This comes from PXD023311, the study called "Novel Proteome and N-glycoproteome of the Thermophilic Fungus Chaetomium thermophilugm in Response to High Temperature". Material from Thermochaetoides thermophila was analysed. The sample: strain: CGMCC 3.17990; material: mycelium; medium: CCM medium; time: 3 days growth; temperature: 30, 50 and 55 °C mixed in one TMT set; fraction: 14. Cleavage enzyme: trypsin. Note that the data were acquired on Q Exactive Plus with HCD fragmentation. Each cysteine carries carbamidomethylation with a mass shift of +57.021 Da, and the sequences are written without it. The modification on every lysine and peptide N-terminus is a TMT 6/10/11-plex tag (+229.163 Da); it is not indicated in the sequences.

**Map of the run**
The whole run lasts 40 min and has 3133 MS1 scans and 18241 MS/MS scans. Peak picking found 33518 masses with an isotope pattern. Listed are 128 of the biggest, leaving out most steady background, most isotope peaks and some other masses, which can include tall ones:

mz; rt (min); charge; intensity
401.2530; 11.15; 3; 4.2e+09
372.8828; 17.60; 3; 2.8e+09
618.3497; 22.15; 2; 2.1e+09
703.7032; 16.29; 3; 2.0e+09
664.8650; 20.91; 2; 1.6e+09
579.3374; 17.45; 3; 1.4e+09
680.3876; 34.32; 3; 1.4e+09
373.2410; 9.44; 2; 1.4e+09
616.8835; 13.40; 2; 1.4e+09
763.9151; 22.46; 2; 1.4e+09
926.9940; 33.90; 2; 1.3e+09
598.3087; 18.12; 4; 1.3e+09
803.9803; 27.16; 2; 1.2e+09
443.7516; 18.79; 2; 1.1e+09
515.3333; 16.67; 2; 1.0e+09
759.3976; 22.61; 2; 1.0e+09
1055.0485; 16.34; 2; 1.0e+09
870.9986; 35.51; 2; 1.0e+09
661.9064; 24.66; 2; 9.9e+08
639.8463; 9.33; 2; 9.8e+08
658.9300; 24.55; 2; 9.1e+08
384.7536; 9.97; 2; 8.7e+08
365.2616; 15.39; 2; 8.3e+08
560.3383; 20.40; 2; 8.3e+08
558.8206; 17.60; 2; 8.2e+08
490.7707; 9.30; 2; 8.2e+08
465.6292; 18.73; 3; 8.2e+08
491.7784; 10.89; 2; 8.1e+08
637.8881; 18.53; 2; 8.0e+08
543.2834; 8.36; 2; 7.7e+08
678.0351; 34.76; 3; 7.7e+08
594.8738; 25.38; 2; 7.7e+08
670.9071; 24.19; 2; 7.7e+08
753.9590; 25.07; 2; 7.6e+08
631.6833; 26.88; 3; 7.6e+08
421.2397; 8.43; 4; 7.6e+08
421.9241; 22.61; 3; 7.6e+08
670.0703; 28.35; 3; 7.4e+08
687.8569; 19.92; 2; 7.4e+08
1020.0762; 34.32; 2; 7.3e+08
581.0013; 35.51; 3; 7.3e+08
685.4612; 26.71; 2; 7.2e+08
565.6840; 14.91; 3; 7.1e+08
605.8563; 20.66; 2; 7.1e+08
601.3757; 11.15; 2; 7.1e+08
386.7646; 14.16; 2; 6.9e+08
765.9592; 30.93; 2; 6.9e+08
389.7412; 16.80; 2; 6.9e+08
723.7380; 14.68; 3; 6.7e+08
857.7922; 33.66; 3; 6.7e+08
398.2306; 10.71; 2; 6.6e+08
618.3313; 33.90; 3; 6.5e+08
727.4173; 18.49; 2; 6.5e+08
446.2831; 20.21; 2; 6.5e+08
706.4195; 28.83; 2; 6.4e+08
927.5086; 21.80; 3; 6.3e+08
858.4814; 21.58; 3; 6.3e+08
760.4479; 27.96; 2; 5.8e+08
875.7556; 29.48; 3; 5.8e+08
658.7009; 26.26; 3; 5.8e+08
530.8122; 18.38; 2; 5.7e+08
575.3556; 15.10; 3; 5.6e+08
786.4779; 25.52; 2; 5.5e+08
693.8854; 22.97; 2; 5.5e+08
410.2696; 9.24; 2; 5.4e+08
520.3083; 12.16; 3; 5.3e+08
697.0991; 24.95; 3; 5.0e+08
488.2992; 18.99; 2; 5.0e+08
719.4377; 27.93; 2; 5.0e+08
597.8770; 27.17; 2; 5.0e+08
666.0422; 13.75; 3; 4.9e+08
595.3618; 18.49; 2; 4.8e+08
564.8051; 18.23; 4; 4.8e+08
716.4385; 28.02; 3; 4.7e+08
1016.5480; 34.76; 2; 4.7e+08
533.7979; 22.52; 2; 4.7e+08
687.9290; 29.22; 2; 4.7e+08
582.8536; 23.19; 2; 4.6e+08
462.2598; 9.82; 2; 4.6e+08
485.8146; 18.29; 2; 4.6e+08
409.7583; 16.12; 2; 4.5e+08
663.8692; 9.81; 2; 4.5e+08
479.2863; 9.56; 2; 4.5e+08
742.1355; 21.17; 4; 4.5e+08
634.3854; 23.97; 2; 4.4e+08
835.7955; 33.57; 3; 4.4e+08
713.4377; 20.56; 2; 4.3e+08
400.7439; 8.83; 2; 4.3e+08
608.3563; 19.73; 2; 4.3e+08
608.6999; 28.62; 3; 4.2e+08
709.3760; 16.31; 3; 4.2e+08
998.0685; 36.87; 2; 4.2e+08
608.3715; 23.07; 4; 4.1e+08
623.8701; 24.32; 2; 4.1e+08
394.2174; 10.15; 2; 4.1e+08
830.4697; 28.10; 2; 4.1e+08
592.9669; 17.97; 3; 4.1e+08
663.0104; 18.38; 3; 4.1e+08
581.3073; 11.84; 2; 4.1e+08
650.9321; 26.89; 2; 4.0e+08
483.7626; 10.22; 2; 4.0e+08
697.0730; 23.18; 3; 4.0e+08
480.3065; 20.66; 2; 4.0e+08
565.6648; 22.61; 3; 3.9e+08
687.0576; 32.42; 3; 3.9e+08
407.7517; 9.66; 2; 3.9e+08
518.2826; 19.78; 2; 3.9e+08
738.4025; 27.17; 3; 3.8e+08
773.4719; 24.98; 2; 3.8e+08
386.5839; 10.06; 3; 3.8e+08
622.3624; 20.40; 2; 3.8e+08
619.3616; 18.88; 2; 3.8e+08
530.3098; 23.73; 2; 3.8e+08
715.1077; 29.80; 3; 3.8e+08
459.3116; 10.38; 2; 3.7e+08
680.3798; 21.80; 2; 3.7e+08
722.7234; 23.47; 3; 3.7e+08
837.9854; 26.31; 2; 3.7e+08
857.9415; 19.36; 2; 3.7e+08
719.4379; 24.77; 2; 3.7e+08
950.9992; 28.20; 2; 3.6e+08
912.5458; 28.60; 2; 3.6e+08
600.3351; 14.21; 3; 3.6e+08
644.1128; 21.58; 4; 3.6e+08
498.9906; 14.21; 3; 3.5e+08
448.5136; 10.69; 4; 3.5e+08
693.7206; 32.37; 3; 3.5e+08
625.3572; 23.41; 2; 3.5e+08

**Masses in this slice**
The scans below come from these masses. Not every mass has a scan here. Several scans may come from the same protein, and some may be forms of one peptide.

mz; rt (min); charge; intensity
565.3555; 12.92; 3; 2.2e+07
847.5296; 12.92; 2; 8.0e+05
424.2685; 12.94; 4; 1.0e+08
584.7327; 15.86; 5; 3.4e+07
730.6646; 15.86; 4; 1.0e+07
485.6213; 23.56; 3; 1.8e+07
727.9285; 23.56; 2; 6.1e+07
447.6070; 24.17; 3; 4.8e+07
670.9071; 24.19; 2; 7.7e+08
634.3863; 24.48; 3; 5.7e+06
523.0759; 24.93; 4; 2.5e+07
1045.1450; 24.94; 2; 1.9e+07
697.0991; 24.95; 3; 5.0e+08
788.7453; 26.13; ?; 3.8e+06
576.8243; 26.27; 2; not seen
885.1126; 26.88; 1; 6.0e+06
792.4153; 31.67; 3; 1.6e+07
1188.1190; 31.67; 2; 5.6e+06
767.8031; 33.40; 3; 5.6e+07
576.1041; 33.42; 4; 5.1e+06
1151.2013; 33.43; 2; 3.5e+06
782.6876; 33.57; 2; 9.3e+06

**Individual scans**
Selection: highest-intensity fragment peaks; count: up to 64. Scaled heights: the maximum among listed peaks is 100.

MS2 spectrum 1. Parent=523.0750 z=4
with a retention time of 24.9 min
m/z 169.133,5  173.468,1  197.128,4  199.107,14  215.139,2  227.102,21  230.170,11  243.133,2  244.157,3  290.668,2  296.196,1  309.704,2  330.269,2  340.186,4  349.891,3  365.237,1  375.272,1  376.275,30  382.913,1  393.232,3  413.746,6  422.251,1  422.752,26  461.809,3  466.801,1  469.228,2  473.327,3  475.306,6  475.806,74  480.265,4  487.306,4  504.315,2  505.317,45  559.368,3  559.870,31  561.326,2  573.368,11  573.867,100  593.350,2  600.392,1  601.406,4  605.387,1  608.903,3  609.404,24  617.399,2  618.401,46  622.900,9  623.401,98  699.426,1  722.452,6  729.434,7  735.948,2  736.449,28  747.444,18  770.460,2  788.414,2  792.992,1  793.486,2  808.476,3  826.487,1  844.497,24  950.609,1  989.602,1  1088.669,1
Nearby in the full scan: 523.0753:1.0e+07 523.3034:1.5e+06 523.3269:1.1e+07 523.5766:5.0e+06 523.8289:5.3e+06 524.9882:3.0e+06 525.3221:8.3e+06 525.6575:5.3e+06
Likeliest peptide: YSLKPVVPELEK [0.99]
Fragment matches:
int PV-CO: 169.133
int PV: 197.128
int PE-CO: 199.107
int EL-CO: 215.139
int PE: 227.102
whole tag: 230.170
int EL: 243.133
y(2)-H2O++: 244.157
int PVV: 296.196
y(3)++: 309.704
int PEL: 340.186
a(1): 365.237
y(1): 376.275
b(1): 393.232
y(5)-H2O++: 413.746
y(5)++: 422.752
b(4)-H2O++: 466.801
int PELE: 469.228
b(4)++: 475.806
b(2): 480.265
y(2)-H2O: 487.306
y(2): 505.317
b(6)++: 573.867
b(3): 593.350
y(3)-H2O: 600.392
y(3): 618.401
b(7)++: 623.401
y(4)-H2O: 729.434
b(9)++: 736.449
y(4): 747.444
b(10)++: 792.992
y(5)-H2O: 826.487
y(5): 844.497
b(4): 950.609

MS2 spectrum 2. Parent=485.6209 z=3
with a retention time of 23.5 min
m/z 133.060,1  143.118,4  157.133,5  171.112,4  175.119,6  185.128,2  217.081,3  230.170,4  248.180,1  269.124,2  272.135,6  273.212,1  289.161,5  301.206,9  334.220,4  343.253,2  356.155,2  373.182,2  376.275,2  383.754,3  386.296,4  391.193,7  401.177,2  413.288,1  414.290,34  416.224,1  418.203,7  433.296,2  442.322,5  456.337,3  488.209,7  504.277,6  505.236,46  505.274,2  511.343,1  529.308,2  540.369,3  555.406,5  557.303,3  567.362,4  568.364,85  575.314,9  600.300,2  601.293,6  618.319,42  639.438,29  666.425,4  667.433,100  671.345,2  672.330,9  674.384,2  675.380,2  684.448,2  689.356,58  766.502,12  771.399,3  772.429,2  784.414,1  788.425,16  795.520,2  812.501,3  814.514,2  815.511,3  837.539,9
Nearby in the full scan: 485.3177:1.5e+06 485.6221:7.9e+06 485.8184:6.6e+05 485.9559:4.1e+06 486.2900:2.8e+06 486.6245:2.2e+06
Likeliest peptide: ALPGVVALSERN [0.99]
Fragment matches:
y(1): 133.060
int VA-CO: 143.118
int AL-CO: 157.133
int VA: 171.112
int AL: 185.128
int SE: 217.081
whole tag: 230.170
y(2)-NH3: 272.135
a(1): 273.212
y(2): 289.161
b(1): 301.206
int SER: 373.182
a(2): 386.296
y(3)-NH3: 401.177
b(2): 414.290
y(3): 418.203
y(4)-NH3: 488.209
y(4): 505.236
b(3): 511.343
a(4): 540.369
b(4): 568.364
y(5)-NH3: 601.293
y(5): 618.319
a(5): 639.438
b(5): 667.433
y(6)-H2O: 671.345
y(6)-NH3: 672.330
y(6): 689.356
b(6): 766.502
y(7)-NH3: 771.399
y(7): 788.425
b(7): 837.539
Likely co-fragmented peptide: VLIEPSINSVR/3 at m/z 485.96, with y(1) 175.119, b(2) 442.322, b(3) 555.406, y(6) 675.380, b(4) 684.448, y(7) 772.429

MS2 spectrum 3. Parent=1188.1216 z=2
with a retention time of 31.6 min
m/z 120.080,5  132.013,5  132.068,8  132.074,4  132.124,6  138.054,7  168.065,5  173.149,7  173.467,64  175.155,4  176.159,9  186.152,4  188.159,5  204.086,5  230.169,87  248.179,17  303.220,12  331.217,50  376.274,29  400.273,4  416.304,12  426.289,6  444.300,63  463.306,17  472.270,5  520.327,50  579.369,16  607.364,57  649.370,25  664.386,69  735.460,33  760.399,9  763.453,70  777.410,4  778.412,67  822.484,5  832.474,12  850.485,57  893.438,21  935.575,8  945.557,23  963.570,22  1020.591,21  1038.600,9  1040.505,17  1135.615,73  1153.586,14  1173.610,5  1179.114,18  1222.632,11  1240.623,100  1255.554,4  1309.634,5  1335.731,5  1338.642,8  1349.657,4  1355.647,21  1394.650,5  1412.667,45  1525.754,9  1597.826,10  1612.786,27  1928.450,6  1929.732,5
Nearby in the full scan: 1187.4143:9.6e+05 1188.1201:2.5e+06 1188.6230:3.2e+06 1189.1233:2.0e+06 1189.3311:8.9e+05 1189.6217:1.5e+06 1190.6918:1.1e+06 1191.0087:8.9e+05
Likeliest peptide: TLYGVSIGN[Deamidated]SLFDEEGSK [0.99]
Fragment matches:
F immonium: 120.080
whole tag: 230.169
a(1): 303.220
b(1): 331.217
y(1): 376.274
a(2): 416.304
b(2)-H2O: 426.289
b(2): 444.300
y(2): 463.306
y(3): 520.327
a(3): 579.369
b(3): 607.364
y(4): 649.370
b(4): 664.386
a(5): 735.460
y(5)-H2O: 760.399
b(5): 763.453
y(5): 778.412
a(6): 822.484
b(6)-H2O: 832.474
b(6): 850.485
y(6): 893.438
a(7): 935.575
b(7)-H2O: 945.557
b(7): 963.570
b(8): 1020.591
y(7): 1040.505
b(9): 1135.615
y(8): 1153.586
precursor-H2O++: 1179.114
y(9): 1240.623
b(11): 1335.731
y(10): 1355.647
y(11)-H2O: 1394.650
y(11): 1412.667
y(12): 1525.754
b(13): 1597.826
y(13): 1612.786

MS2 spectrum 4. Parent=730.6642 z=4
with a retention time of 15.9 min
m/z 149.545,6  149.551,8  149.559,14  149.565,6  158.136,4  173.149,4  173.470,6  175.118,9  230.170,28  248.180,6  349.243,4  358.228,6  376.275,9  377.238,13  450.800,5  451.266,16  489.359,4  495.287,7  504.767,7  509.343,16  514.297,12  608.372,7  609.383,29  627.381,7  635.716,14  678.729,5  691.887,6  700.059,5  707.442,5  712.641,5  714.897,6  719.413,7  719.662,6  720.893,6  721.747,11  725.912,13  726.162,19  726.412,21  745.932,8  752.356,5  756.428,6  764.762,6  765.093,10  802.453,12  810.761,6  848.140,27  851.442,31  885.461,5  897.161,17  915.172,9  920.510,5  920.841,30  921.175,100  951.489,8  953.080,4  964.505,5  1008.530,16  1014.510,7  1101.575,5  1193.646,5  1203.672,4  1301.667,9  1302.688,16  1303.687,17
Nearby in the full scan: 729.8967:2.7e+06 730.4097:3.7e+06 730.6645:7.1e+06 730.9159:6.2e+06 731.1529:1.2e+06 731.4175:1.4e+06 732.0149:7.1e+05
Likeliest peptide: FHIEEEGKGTDAEGNKIK as its M+1 isotope [0.99]
Fragment matches:
whole tag: 230.170
a(1): 349.243
y(1): 376.275
b(1): 377.238
y(2): 489.359
y(5)++: 509.343
b(2): 514.297
y(7)++: 609.383
b(3): 627.381
y(12)+++: 635.716
y(13)+++: 678.729
b(8)++: 714.897
y(14)+++: 721.747
precursor-H2O++++: 725.912
precursor-NH3++++: 726.162
precursor-NH3++++ M+1: 726.412
y(10)++: 745.932
b(4): 756.428
y(15)+++: 764.762
y(15)+++ M+1: 765.093
y(16)+++: 802.453
b(16)+++: 810.761
y(17)+++: 848.140
b(11)++: 851.442
b(5): 885.461
b(13)++: 951.489
b(6): 1014.510

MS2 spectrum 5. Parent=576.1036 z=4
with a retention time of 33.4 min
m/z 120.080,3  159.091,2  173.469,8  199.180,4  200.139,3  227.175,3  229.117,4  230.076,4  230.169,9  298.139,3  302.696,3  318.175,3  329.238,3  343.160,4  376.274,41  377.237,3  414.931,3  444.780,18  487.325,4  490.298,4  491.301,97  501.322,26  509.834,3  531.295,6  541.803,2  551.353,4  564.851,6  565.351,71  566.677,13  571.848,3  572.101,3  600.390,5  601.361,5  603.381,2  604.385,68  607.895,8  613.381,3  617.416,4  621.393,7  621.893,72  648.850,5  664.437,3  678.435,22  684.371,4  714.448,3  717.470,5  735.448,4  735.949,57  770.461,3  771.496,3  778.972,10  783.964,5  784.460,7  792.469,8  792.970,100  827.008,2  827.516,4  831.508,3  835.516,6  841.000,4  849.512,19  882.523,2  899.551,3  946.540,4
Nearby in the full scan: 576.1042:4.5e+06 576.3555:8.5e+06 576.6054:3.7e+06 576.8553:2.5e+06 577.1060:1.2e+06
Likeliest peptide: VSDKIQLIDNLLDK [0.99]
Fragment matches:
int LI-CO: 199.180
int LI: 227.175
int ID: 229.117
int DN: 230.076
whole tag: 230.169
y(3)++: 302.696
b(1): 329.238
int IDN: 343.160
y(1): 376.274
b(4)++: 444.780
y(2): 491.301
b(5)++: 501.322
b(3): 531.295
b(6)++: 565.351
precursor-NH3++++: 571.848
precursor-NH3++++ M+1: 572.101
y(3): 604.385
b(7)-NH3++: 613.381
b(7)++: 621.893
b(8)++: 678.435
y(4): 717.470
b(9)++: 735.949
b(10)-H2O++: 783.964
b(10)-NH3++: 784.460
b(10)++: 792.970
y(5): 831.508
b(11)-NH3++: 841.000
b(11)++: 849.512
y(6): 946.540

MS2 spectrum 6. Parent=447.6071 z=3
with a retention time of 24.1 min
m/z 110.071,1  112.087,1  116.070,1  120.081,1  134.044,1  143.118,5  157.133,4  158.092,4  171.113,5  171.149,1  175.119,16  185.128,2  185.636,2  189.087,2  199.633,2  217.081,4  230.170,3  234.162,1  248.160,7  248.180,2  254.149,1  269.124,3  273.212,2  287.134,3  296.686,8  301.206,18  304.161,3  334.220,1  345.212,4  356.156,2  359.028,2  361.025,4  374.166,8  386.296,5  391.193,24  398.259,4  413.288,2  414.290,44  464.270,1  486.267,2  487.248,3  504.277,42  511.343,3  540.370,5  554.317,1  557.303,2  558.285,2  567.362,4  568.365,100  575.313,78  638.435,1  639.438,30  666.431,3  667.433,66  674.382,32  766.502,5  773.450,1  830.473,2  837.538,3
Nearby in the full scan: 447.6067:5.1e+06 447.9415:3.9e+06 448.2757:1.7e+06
Relative to scan 2, this peptide measures about 114.04 Da lighter. Recurring here: scan 2's b(1), b(2), b(3), b(4), b(5), b(6) and b(7). Moved by the same mass: that scan's y(2) to 175.119 (y(1) here), y(3) to 304.161 (y(2) here), y(4) to 391.193 (y(3) here), y(5) to 504.277 (y(4) here), y(6) to 575.313 (y(5) here).
Likeliest peptide: ALPGVVALSER [0.99]
Fragment matches:
R-NH3 immonium: 112.087
int VA-CO: 143.118
int AL-CO: 157.133
y(1)-NH3: 158.092
int VA: 171.113
y(1): 175.119
int AL: 185.128
int SE-CO: 189.087
int SE: 217.081
whole tag: 230.170
int PGV: 254.149
a(1): 273.212
y(2)-NH3: 287.134
b(1): 301.206
y(2): 304.161
y(3)-NH3: 374.166
a(2): 386.296
y(3): 391.193
b(2): 414.290
y(9)++: 464.270
y(4)-H2O: 486.267
y(4)-NH3: 487.248
y(4): 504.277
b(3): 511.343
a(4): 540.370
y(5)-H2O: 557.303
y(5)-NH3: 558.285
b(4): 568.365
y(5): 575.313
a(5): 639.438
b(5): 667.433
y(6): 674.382
b(6): 766.502
y(7): 773.450
y(8): 830.473
b(7): 837.538

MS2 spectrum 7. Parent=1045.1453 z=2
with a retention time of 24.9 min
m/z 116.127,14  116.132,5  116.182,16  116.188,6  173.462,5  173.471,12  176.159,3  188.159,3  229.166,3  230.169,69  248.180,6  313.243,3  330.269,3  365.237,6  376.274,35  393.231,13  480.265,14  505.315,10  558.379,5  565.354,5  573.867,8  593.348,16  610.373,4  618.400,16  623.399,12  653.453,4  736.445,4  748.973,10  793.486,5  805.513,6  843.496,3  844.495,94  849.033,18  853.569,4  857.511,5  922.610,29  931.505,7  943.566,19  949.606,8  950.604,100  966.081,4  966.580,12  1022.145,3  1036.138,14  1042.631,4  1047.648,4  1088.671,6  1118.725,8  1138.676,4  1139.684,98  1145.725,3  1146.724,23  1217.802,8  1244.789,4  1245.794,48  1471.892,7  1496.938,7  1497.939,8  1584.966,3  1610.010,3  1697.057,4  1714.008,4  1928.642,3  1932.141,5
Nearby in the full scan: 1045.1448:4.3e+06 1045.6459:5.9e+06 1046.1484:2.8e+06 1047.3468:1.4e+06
Same neutral mass as scan 1, in a different charge state and at about the same time. Shared peaks include scan 1's b(4), b(6)++, b(7)++, b(9)++, y(1), y(2), y(3) and y(5).
Likeliest peptide: YSLKPVVPELEK [0.99]
Fragment matches:
whole tag: 230.169
a(1): 365.237
y(1): 376.274
b(1): 393.231
b(2): 480.265
y(2): 505.315
int SLK: 558.379
a(3): 565.354
b(6)++: 573.867
b(3): 593.348
y(3): 618.400
b(7)++: 623.399
int KPVV: 653.453
b(9)++: 736.445
y(9)++: 748.973
y(10)++: 805.513
y(5): 844.495
y(11)++: 849.033
b(11)++: 857.511
a(4): 922.610
y(6): 943.566
b(4): 950.604
precursor-H2O++: 1036.138
y(7): 1042.631
b(5): 1047.648
a(6): 1118.725
y(8): 1139.684
b(6): 1146.724
a(7): 1217.802
b(7): 1245.794
b(9): 1471.892
y(9): 1496.938
y(9) M+1: 1497.939
b(10): 1584.966
y(10): 1610.010
y(11): 1697.057
b(11): 1714.008

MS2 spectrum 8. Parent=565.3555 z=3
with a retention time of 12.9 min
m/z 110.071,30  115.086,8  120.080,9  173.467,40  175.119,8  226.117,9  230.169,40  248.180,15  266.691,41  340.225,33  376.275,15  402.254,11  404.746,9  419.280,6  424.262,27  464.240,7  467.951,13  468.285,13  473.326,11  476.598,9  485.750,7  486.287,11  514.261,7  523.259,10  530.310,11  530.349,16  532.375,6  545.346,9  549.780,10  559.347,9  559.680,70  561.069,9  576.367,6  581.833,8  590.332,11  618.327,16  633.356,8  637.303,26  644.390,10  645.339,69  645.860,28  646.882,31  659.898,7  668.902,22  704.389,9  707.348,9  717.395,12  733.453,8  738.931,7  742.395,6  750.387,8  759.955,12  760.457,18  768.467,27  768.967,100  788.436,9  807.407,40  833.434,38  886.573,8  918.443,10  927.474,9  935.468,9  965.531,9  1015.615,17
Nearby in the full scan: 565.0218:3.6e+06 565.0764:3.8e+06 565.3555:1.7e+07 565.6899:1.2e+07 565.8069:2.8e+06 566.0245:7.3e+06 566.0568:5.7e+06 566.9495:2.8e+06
Likeliest peptide: AKVEEFRK [0.95]
Fragment matches:
F immonium: 120.080
whole tag: 230.169
y(2)++: 266.691
y(3)++: 340.225
y(1): 376.275
y(4)++: 404.746
y(2): 532.375
precursor-H2O+++: 559.347
precursor-NH3+++: 559.680
b(7)++: 659.898
b(4): 886.573
b(5): 1015.615

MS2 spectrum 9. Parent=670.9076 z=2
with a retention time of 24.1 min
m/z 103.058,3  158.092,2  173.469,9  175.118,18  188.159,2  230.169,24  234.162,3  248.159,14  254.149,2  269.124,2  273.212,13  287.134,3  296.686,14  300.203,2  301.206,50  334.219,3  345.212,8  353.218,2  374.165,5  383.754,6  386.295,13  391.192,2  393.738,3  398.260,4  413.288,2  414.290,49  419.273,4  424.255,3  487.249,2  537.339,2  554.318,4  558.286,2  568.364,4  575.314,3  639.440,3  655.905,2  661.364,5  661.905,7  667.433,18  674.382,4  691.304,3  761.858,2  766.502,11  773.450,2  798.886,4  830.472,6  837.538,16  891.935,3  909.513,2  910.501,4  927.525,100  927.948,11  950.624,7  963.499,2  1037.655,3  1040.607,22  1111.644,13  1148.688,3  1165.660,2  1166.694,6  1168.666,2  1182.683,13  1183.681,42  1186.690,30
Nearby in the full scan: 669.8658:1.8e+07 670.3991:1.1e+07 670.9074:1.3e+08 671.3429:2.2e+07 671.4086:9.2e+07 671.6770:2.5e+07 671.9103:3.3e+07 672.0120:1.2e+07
Same neutral mass as scan 6, in a different charge state and at about the same time. Recurring here: that scan's b(6), b(7), y(1), y(3), y(5), y(6), y(7) and y(8).
Likeliest peptide: ALPGVVALSER [0.99]
Fragment matches:
y(1)-NH3: 158.092
y(1): 175.118
whole tag: 230.169
int PGV: 254.149
a(1): 273.212
y(2)-NH3: 287.134
b(1): 301.206
int PGVV: 353.218
y(3)-NH3: 374.165
a(2): 386.295
y(3): 391.192
b(2): 414.290
int PGVVA: 424.255
y(4)-NH3: 487.249
int PGVVAL: 537.339
y(5)-NH3: 558.286
b(4): 568.364
y(5): 575.314
a(5): 639.440
precursor-H2O++: 661.905
b(5): 667.433
y(6): 674.382
b(6): 766.502
y(7): 773.450
y(8): 830.472
b(7): 837.538
y(9)-H2O: 909.513
y(9)-NH3: 910.501
y(9): 927.525
b(8): 950.624
b(9): 1037.655
y(10): 1040.607
b(10)-H2O: 1148.688
b(10): 1166.694

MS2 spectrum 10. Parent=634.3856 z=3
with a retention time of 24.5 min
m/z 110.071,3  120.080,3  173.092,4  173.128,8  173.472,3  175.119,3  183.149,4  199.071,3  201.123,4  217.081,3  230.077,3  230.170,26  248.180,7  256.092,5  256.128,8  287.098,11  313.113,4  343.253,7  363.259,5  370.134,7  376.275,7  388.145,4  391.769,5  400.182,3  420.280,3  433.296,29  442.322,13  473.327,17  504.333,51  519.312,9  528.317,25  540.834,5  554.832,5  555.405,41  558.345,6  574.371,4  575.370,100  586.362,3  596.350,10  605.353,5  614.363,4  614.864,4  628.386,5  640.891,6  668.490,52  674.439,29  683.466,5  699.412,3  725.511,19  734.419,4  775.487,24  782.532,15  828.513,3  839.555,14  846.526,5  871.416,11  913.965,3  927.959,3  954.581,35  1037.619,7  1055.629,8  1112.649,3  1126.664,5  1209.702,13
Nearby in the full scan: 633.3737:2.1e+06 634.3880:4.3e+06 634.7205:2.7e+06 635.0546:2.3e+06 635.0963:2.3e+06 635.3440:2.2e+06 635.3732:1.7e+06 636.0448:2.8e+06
Likeliest peptide: unknown

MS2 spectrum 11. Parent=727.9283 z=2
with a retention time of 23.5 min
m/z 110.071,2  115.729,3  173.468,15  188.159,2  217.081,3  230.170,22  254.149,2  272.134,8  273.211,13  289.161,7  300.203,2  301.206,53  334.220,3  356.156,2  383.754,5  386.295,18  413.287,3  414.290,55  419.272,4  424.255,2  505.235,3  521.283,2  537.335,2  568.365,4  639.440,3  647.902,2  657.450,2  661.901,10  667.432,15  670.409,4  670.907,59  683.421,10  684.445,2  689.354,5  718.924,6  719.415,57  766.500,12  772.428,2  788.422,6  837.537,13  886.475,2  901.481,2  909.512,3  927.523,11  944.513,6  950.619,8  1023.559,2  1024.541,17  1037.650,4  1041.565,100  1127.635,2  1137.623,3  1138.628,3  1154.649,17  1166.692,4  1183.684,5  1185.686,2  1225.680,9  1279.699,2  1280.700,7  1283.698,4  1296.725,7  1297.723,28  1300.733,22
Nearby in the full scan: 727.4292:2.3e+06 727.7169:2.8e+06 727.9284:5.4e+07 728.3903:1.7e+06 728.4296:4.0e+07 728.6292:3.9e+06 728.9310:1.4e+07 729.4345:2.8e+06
The same neutral mass as scan 2, in a different charge state and at about the same time. Recurring here: that scan's b(4), b(5), b(6), b(7), y(2), y(4), y(6) and y(7).
Likeliest peptide: ALPGVVALSERN [0.99]
Fragment matches:
int SE: 217.081
whole tag: 230.170
int PGV: 254.149
y(2)-NH3: 272.134
a(1): 273.211
y(2): 289.161
b(1): 301.206
a(2): 386.295
b(2): 414.290
int PGVVA: 424.255
y(4): 505.235
y(10)++: 521.283
int PGVVAL: 537.335
b(4): 568.365
a(5): 639.440
b(11)++: 661.901
b(5): 667.432
y(6): 689.354
precursor-H2O++: 718.924
precursor-NH3++: 719.415
b(6): 766.500
y(7): 788.422
b(7): 837.537
y(9): 944.513
b(8): 950.619
y(10)-H2O: 1023.559
y(10)-NH3: 1024.541
b(9): 1037.650
y(10): 1041.565
y(11)-NH3: 1137.623
y(11)-NH3 M+1: 1138.628
y(11): 1154.649
b(10): 1166.692

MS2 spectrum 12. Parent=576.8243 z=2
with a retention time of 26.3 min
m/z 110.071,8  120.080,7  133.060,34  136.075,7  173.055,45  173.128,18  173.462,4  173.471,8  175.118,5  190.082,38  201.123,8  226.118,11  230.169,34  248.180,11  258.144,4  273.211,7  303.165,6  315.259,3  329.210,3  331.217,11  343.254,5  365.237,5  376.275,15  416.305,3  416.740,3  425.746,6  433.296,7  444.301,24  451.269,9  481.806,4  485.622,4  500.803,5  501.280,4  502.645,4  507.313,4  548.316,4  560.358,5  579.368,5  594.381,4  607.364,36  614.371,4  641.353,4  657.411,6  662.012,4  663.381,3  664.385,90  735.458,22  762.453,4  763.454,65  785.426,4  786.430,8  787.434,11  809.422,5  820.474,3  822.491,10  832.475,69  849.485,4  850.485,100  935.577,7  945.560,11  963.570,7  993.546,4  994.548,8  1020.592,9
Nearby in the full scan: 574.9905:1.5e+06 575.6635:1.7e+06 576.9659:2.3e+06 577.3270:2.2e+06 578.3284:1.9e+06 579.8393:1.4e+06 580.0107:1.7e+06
Relative to scan 3, this peptide measures about 1222.59 Da lighter. Shared peaks include scan 3's b(1), b(2), b(3), b(4), b(5), b(6), b(7) and b(8). Shifted by that mass: scan 3's y(12) to 303.165 (y(3) here).
Likeliest peptide: TLYGVSIGN [0.99]
Fragment matches:
y(1): 133.060
Y immonium: 136.075
y(2)-NH3: 173.055
int SI-CO: 173.128
y(2): 190.082
int SI: 201.123
whole tag: 230.169
int SIG: 258.144
y(3): 303.165
b(1): 331.217
a(2): 416.305
b(2): 444.301
a(3): 579.368
b(3): 607.364
b(4): 664.385
a(5): 735.458
b(5): 763.454
a(6): 822.491
b(6)-H2O: 832.475
b(6): 850.485
a(7): 935.577
b(7)-H2O: 945.560
b(7): 963.570
b(8): 1020.592

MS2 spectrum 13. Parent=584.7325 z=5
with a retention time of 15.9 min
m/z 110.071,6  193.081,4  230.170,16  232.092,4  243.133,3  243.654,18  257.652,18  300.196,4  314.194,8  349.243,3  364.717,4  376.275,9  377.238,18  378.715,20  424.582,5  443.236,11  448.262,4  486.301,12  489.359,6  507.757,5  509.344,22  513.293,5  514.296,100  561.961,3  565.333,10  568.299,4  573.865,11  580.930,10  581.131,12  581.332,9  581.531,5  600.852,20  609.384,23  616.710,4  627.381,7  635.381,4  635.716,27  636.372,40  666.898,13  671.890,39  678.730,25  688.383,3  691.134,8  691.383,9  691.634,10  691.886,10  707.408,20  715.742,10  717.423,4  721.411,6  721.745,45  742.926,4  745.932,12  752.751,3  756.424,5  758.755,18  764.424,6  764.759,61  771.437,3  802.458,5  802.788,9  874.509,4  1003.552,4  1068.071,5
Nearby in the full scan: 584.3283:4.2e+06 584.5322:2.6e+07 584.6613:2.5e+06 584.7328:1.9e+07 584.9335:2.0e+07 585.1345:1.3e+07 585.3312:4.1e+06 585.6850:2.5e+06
Likeliest peptide: FHIEEEGKGTDAEGNKIK as its M+1 isotope [0.99]
Fragment matches:
H immonium: 110.071
whole tag: 230.170
int IE: 243.133
b(2)++: 257.652
b(3)++: 314.194
a(1): 349.243
y(1): 376.275
b(1): 377.238
b(4)++: 378.715
b(5)++: 443.236
a(2): 486.301
y(2): 489.359
b(6)++: 507.757
y(5)++: 509.344
b(2): 514.296
y(6)++: 573.865
precursor-H2O^5: 580.930
precursor-NH3^5: 581.131
precursor-NH3^5 M+1: 581.332
precursor-NH3^5 M+2: 581.531
y(7)++: 609.384
y(11)+++: 616.710
b(3): 627.381
y(12)+++: 635.716
y(8)++: 666.898
y(13)+++: 678.730
y(9)++: 717.423
y(14)+++: 721.745
y(10)++: 745.932
b(4): 756.424
y(15)+++: 764.759
y(16)+++: 802.458
y(16)+++ M+1: 802.788

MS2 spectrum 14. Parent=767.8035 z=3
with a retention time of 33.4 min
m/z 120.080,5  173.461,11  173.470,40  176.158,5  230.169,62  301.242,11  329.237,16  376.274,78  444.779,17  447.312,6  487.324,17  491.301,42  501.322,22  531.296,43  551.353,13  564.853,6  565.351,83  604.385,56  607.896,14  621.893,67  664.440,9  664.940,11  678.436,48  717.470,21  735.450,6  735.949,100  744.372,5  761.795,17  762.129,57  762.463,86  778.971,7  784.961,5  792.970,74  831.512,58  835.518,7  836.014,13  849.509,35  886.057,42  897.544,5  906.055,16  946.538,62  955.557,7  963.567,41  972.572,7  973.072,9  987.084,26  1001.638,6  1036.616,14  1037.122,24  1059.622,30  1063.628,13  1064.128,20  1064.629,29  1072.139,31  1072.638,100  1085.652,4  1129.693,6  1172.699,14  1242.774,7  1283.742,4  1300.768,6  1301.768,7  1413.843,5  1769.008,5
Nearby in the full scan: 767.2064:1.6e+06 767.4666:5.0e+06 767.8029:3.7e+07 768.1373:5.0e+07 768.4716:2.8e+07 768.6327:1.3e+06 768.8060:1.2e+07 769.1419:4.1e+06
Same neutral mass as scan 5, at another charge and at about the same time. Shared peaks include that scan's b(10)++, b(11)++, y(1), y(2), y(3), y(4), y(5) and y(6).
Likeliest peptide: VSDKIQLIDNLLDK [0.99]
Fragment matches:
whole tag: 230.169
a(1): 301.242
b(1): 329.237
y(1): 376.274
b(4)++: 444.779
y(2): 491.301
b(5)++: 501.322
b(3): 531.296
b(6)++: 565.351
y(3): 604.385
b(7)++: 621.893
b(8)++: 678.436
y(4): 717.470
b(9)++: 735.949
precursor-H2O+++: 761.795
precursor-NH3+++: 762.129
precursor-NH3+++ M+1: 762.463
b(10)++: 792.970
y(5): 831.512
b(11)++: 849.509
y(11)++: 886.057
b(12)-NH3++: 897.544
b(12)++: 906.055
y(6): 946.538
b(13)++: 963.567
y(13)++: 987.084
b(5): 1001.638
y(7): 1059.622
b(6): 1129.693
y(8): 1172.699
b(7): 1242.774
y(9)-NH3: 1283.742
y(9): 1300.768
y(9) M+1: 1301.768
y(10): 1413.843

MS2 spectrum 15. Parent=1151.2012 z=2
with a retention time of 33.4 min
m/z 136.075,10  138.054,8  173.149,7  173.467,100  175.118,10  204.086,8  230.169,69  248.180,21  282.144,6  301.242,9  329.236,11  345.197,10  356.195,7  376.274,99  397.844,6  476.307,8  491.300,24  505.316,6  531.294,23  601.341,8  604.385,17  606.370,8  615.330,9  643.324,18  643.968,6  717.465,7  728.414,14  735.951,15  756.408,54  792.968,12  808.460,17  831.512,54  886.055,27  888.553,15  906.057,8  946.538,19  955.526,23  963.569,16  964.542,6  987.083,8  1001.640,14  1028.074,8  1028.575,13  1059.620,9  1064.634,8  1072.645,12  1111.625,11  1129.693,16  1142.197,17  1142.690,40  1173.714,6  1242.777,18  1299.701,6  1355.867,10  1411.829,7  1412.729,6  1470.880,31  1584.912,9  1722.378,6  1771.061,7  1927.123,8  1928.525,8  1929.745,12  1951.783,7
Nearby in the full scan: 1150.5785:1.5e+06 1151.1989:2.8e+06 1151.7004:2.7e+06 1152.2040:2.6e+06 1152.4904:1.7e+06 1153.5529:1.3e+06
Same neutral mass as scan 14, at another charge and at about the same time. Shared peaks include that scan's y(2), y(3), y(4), y(5), y(6), y(7), y(11)++ and y(13)++.
Likeliest peptide: VSDKIQLIDNLLDK [0.99]
Fragment matches:
whole tag: 230.169
a(1): 301.242
b(1): 329.236
y(1): 376.274
y(2): 491.300
b(3): 531.294
y(3): 604.385
y(4): 717.465
b(9)++: 735.951
b(10)++: 792.968
y(5): 831.512
y(11)++: 886.055
b(4): 888.553
b(12)++: 906.057
y(6): 946.538
b(13)++: 963.569
y(13)++: 987.083
b(5): 1001.640
y(7): 1059.620
b(6): 1129.693
precursor-H2O++: 1142.197
precursor-NH3++: 1142.690
b(7): 1242.777
b(8): 1355.867
b(9): 1470.880
b(10): 1584.912

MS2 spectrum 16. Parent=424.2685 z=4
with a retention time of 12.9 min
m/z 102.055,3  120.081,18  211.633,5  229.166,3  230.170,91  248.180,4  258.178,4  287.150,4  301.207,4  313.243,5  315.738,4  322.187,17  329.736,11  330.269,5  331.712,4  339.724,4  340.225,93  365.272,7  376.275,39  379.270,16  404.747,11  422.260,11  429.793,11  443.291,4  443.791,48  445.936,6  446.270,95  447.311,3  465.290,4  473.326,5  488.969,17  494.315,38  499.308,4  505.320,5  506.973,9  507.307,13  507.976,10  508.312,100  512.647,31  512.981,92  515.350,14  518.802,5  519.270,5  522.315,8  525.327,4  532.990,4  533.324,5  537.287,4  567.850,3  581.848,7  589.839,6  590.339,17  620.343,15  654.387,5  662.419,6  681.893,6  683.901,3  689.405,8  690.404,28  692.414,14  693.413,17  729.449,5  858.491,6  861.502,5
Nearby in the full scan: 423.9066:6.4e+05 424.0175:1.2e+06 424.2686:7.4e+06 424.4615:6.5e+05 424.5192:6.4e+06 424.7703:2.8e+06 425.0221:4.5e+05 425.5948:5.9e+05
The same neutral mass as scan 8, in a different charge state and at about the same time. Shared peaks include that scan's y(1), y(3)++ and y(4)++.
Likeliest peptide: AKVEEFRK [0.99]
Fragment matches:
E immonium: 102.055
F immonium: 120.081
whole tag: 230.170
y(2)-NH3++: 258.178
b(1): 301.207
b(2)++: 329.736
y(3)-NH3++: 331.712
y(3)++: 340.225
y(1): 376.275
b(3)++: 379.270
y(4)++: 404.747
b(4)++: 443.791
y(7)+++: 465.290
b(5)-H2O++: 499.308
b(5)++: 508.312
y(2)-NH3: 515.350
y(6)++: 518.802
b(6)++: 581.848
y(3)-NH3: 662.419

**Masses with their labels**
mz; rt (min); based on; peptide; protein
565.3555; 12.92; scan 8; AKVEEFRK; Phosphoglycerate kinase (G0S7X8)
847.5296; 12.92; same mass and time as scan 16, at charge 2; AKVEEFRK; Phosphoglycerate kinase (G0S7X8)
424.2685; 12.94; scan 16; AKVEEFRK; Phosphoglycerate kinase (G0S7X8)
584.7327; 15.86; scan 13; FHIEEEGKGTDAEGNKIK as its M+1 isotope; Phosphoglycerate kinase (G0S7X8)
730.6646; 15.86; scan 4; FHIEEEGKGTDAEGNKIK as its M+1 isotope; Phosphoglycerate kinase (G0S7X8)
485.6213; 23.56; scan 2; ALPGVVALSERN; Phosphoglycerate kinase (G0S7X8)
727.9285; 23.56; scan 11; ALPGVVALSERN; Phosphoglycerate kinase (G0S7X8)
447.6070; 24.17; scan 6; ALPGVVALSER; Phosphoglycerate kinase (G0S7X8)
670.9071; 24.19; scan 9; ALPGVVALSER; Phosphoglycerate kinase (G0S7X8)
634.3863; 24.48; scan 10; unknown; -
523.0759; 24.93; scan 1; YSLKPVVPELEK; Phosphoglycerate kinase (G0S7X8)
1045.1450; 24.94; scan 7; YSLKPVVPELEK; Phosphoglycerate kinase (G0S7X8)
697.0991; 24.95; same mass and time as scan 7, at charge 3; YSLKPVVPELEK; Phosphoglycerate kinase (G0S7X8)
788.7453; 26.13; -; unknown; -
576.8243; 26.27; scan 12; TLYGVSIGN; Phosphoglycerate kinase (G0S7X8)
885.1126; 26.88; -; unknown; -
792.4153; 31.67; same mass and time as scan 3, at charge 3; TLYGVSIGN[Deamidated]SLFDEEGSK; Phosphoglycerate kinase (G0S7X8)
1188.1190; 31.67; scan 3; TLYGVSIGN[Deamidated]SLFDEEGSK; Phosphoglycerate kinase (G0S7X8)
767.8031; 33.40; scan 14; VSDKIQLIDNLLDK; Phosphoglycerate kinase (G0S7X8)
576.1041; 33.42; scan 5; VSDKIQLIDNLLDK; Phosphoglycerate kinase (G0S7X8)
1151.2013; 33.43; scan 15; VSDKIQLIDNLLDK; Phosphoglycerate kinase (G0S7X8)
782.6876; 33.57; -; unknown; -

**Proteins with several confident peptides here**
- Scans 1, 2, 3, 4, 5, 6, 7, 8, 9, 11, 12, 13, 14, 15 and 16: 8 peptides of Phosphoglycerate kinase (CTHT_0037370, G0S7X8, Chaetomium thermophilum). These scans cover residues 76-87, 124-141, 145-152, 217-230, 247-264 and 407-418 of its 418 residues.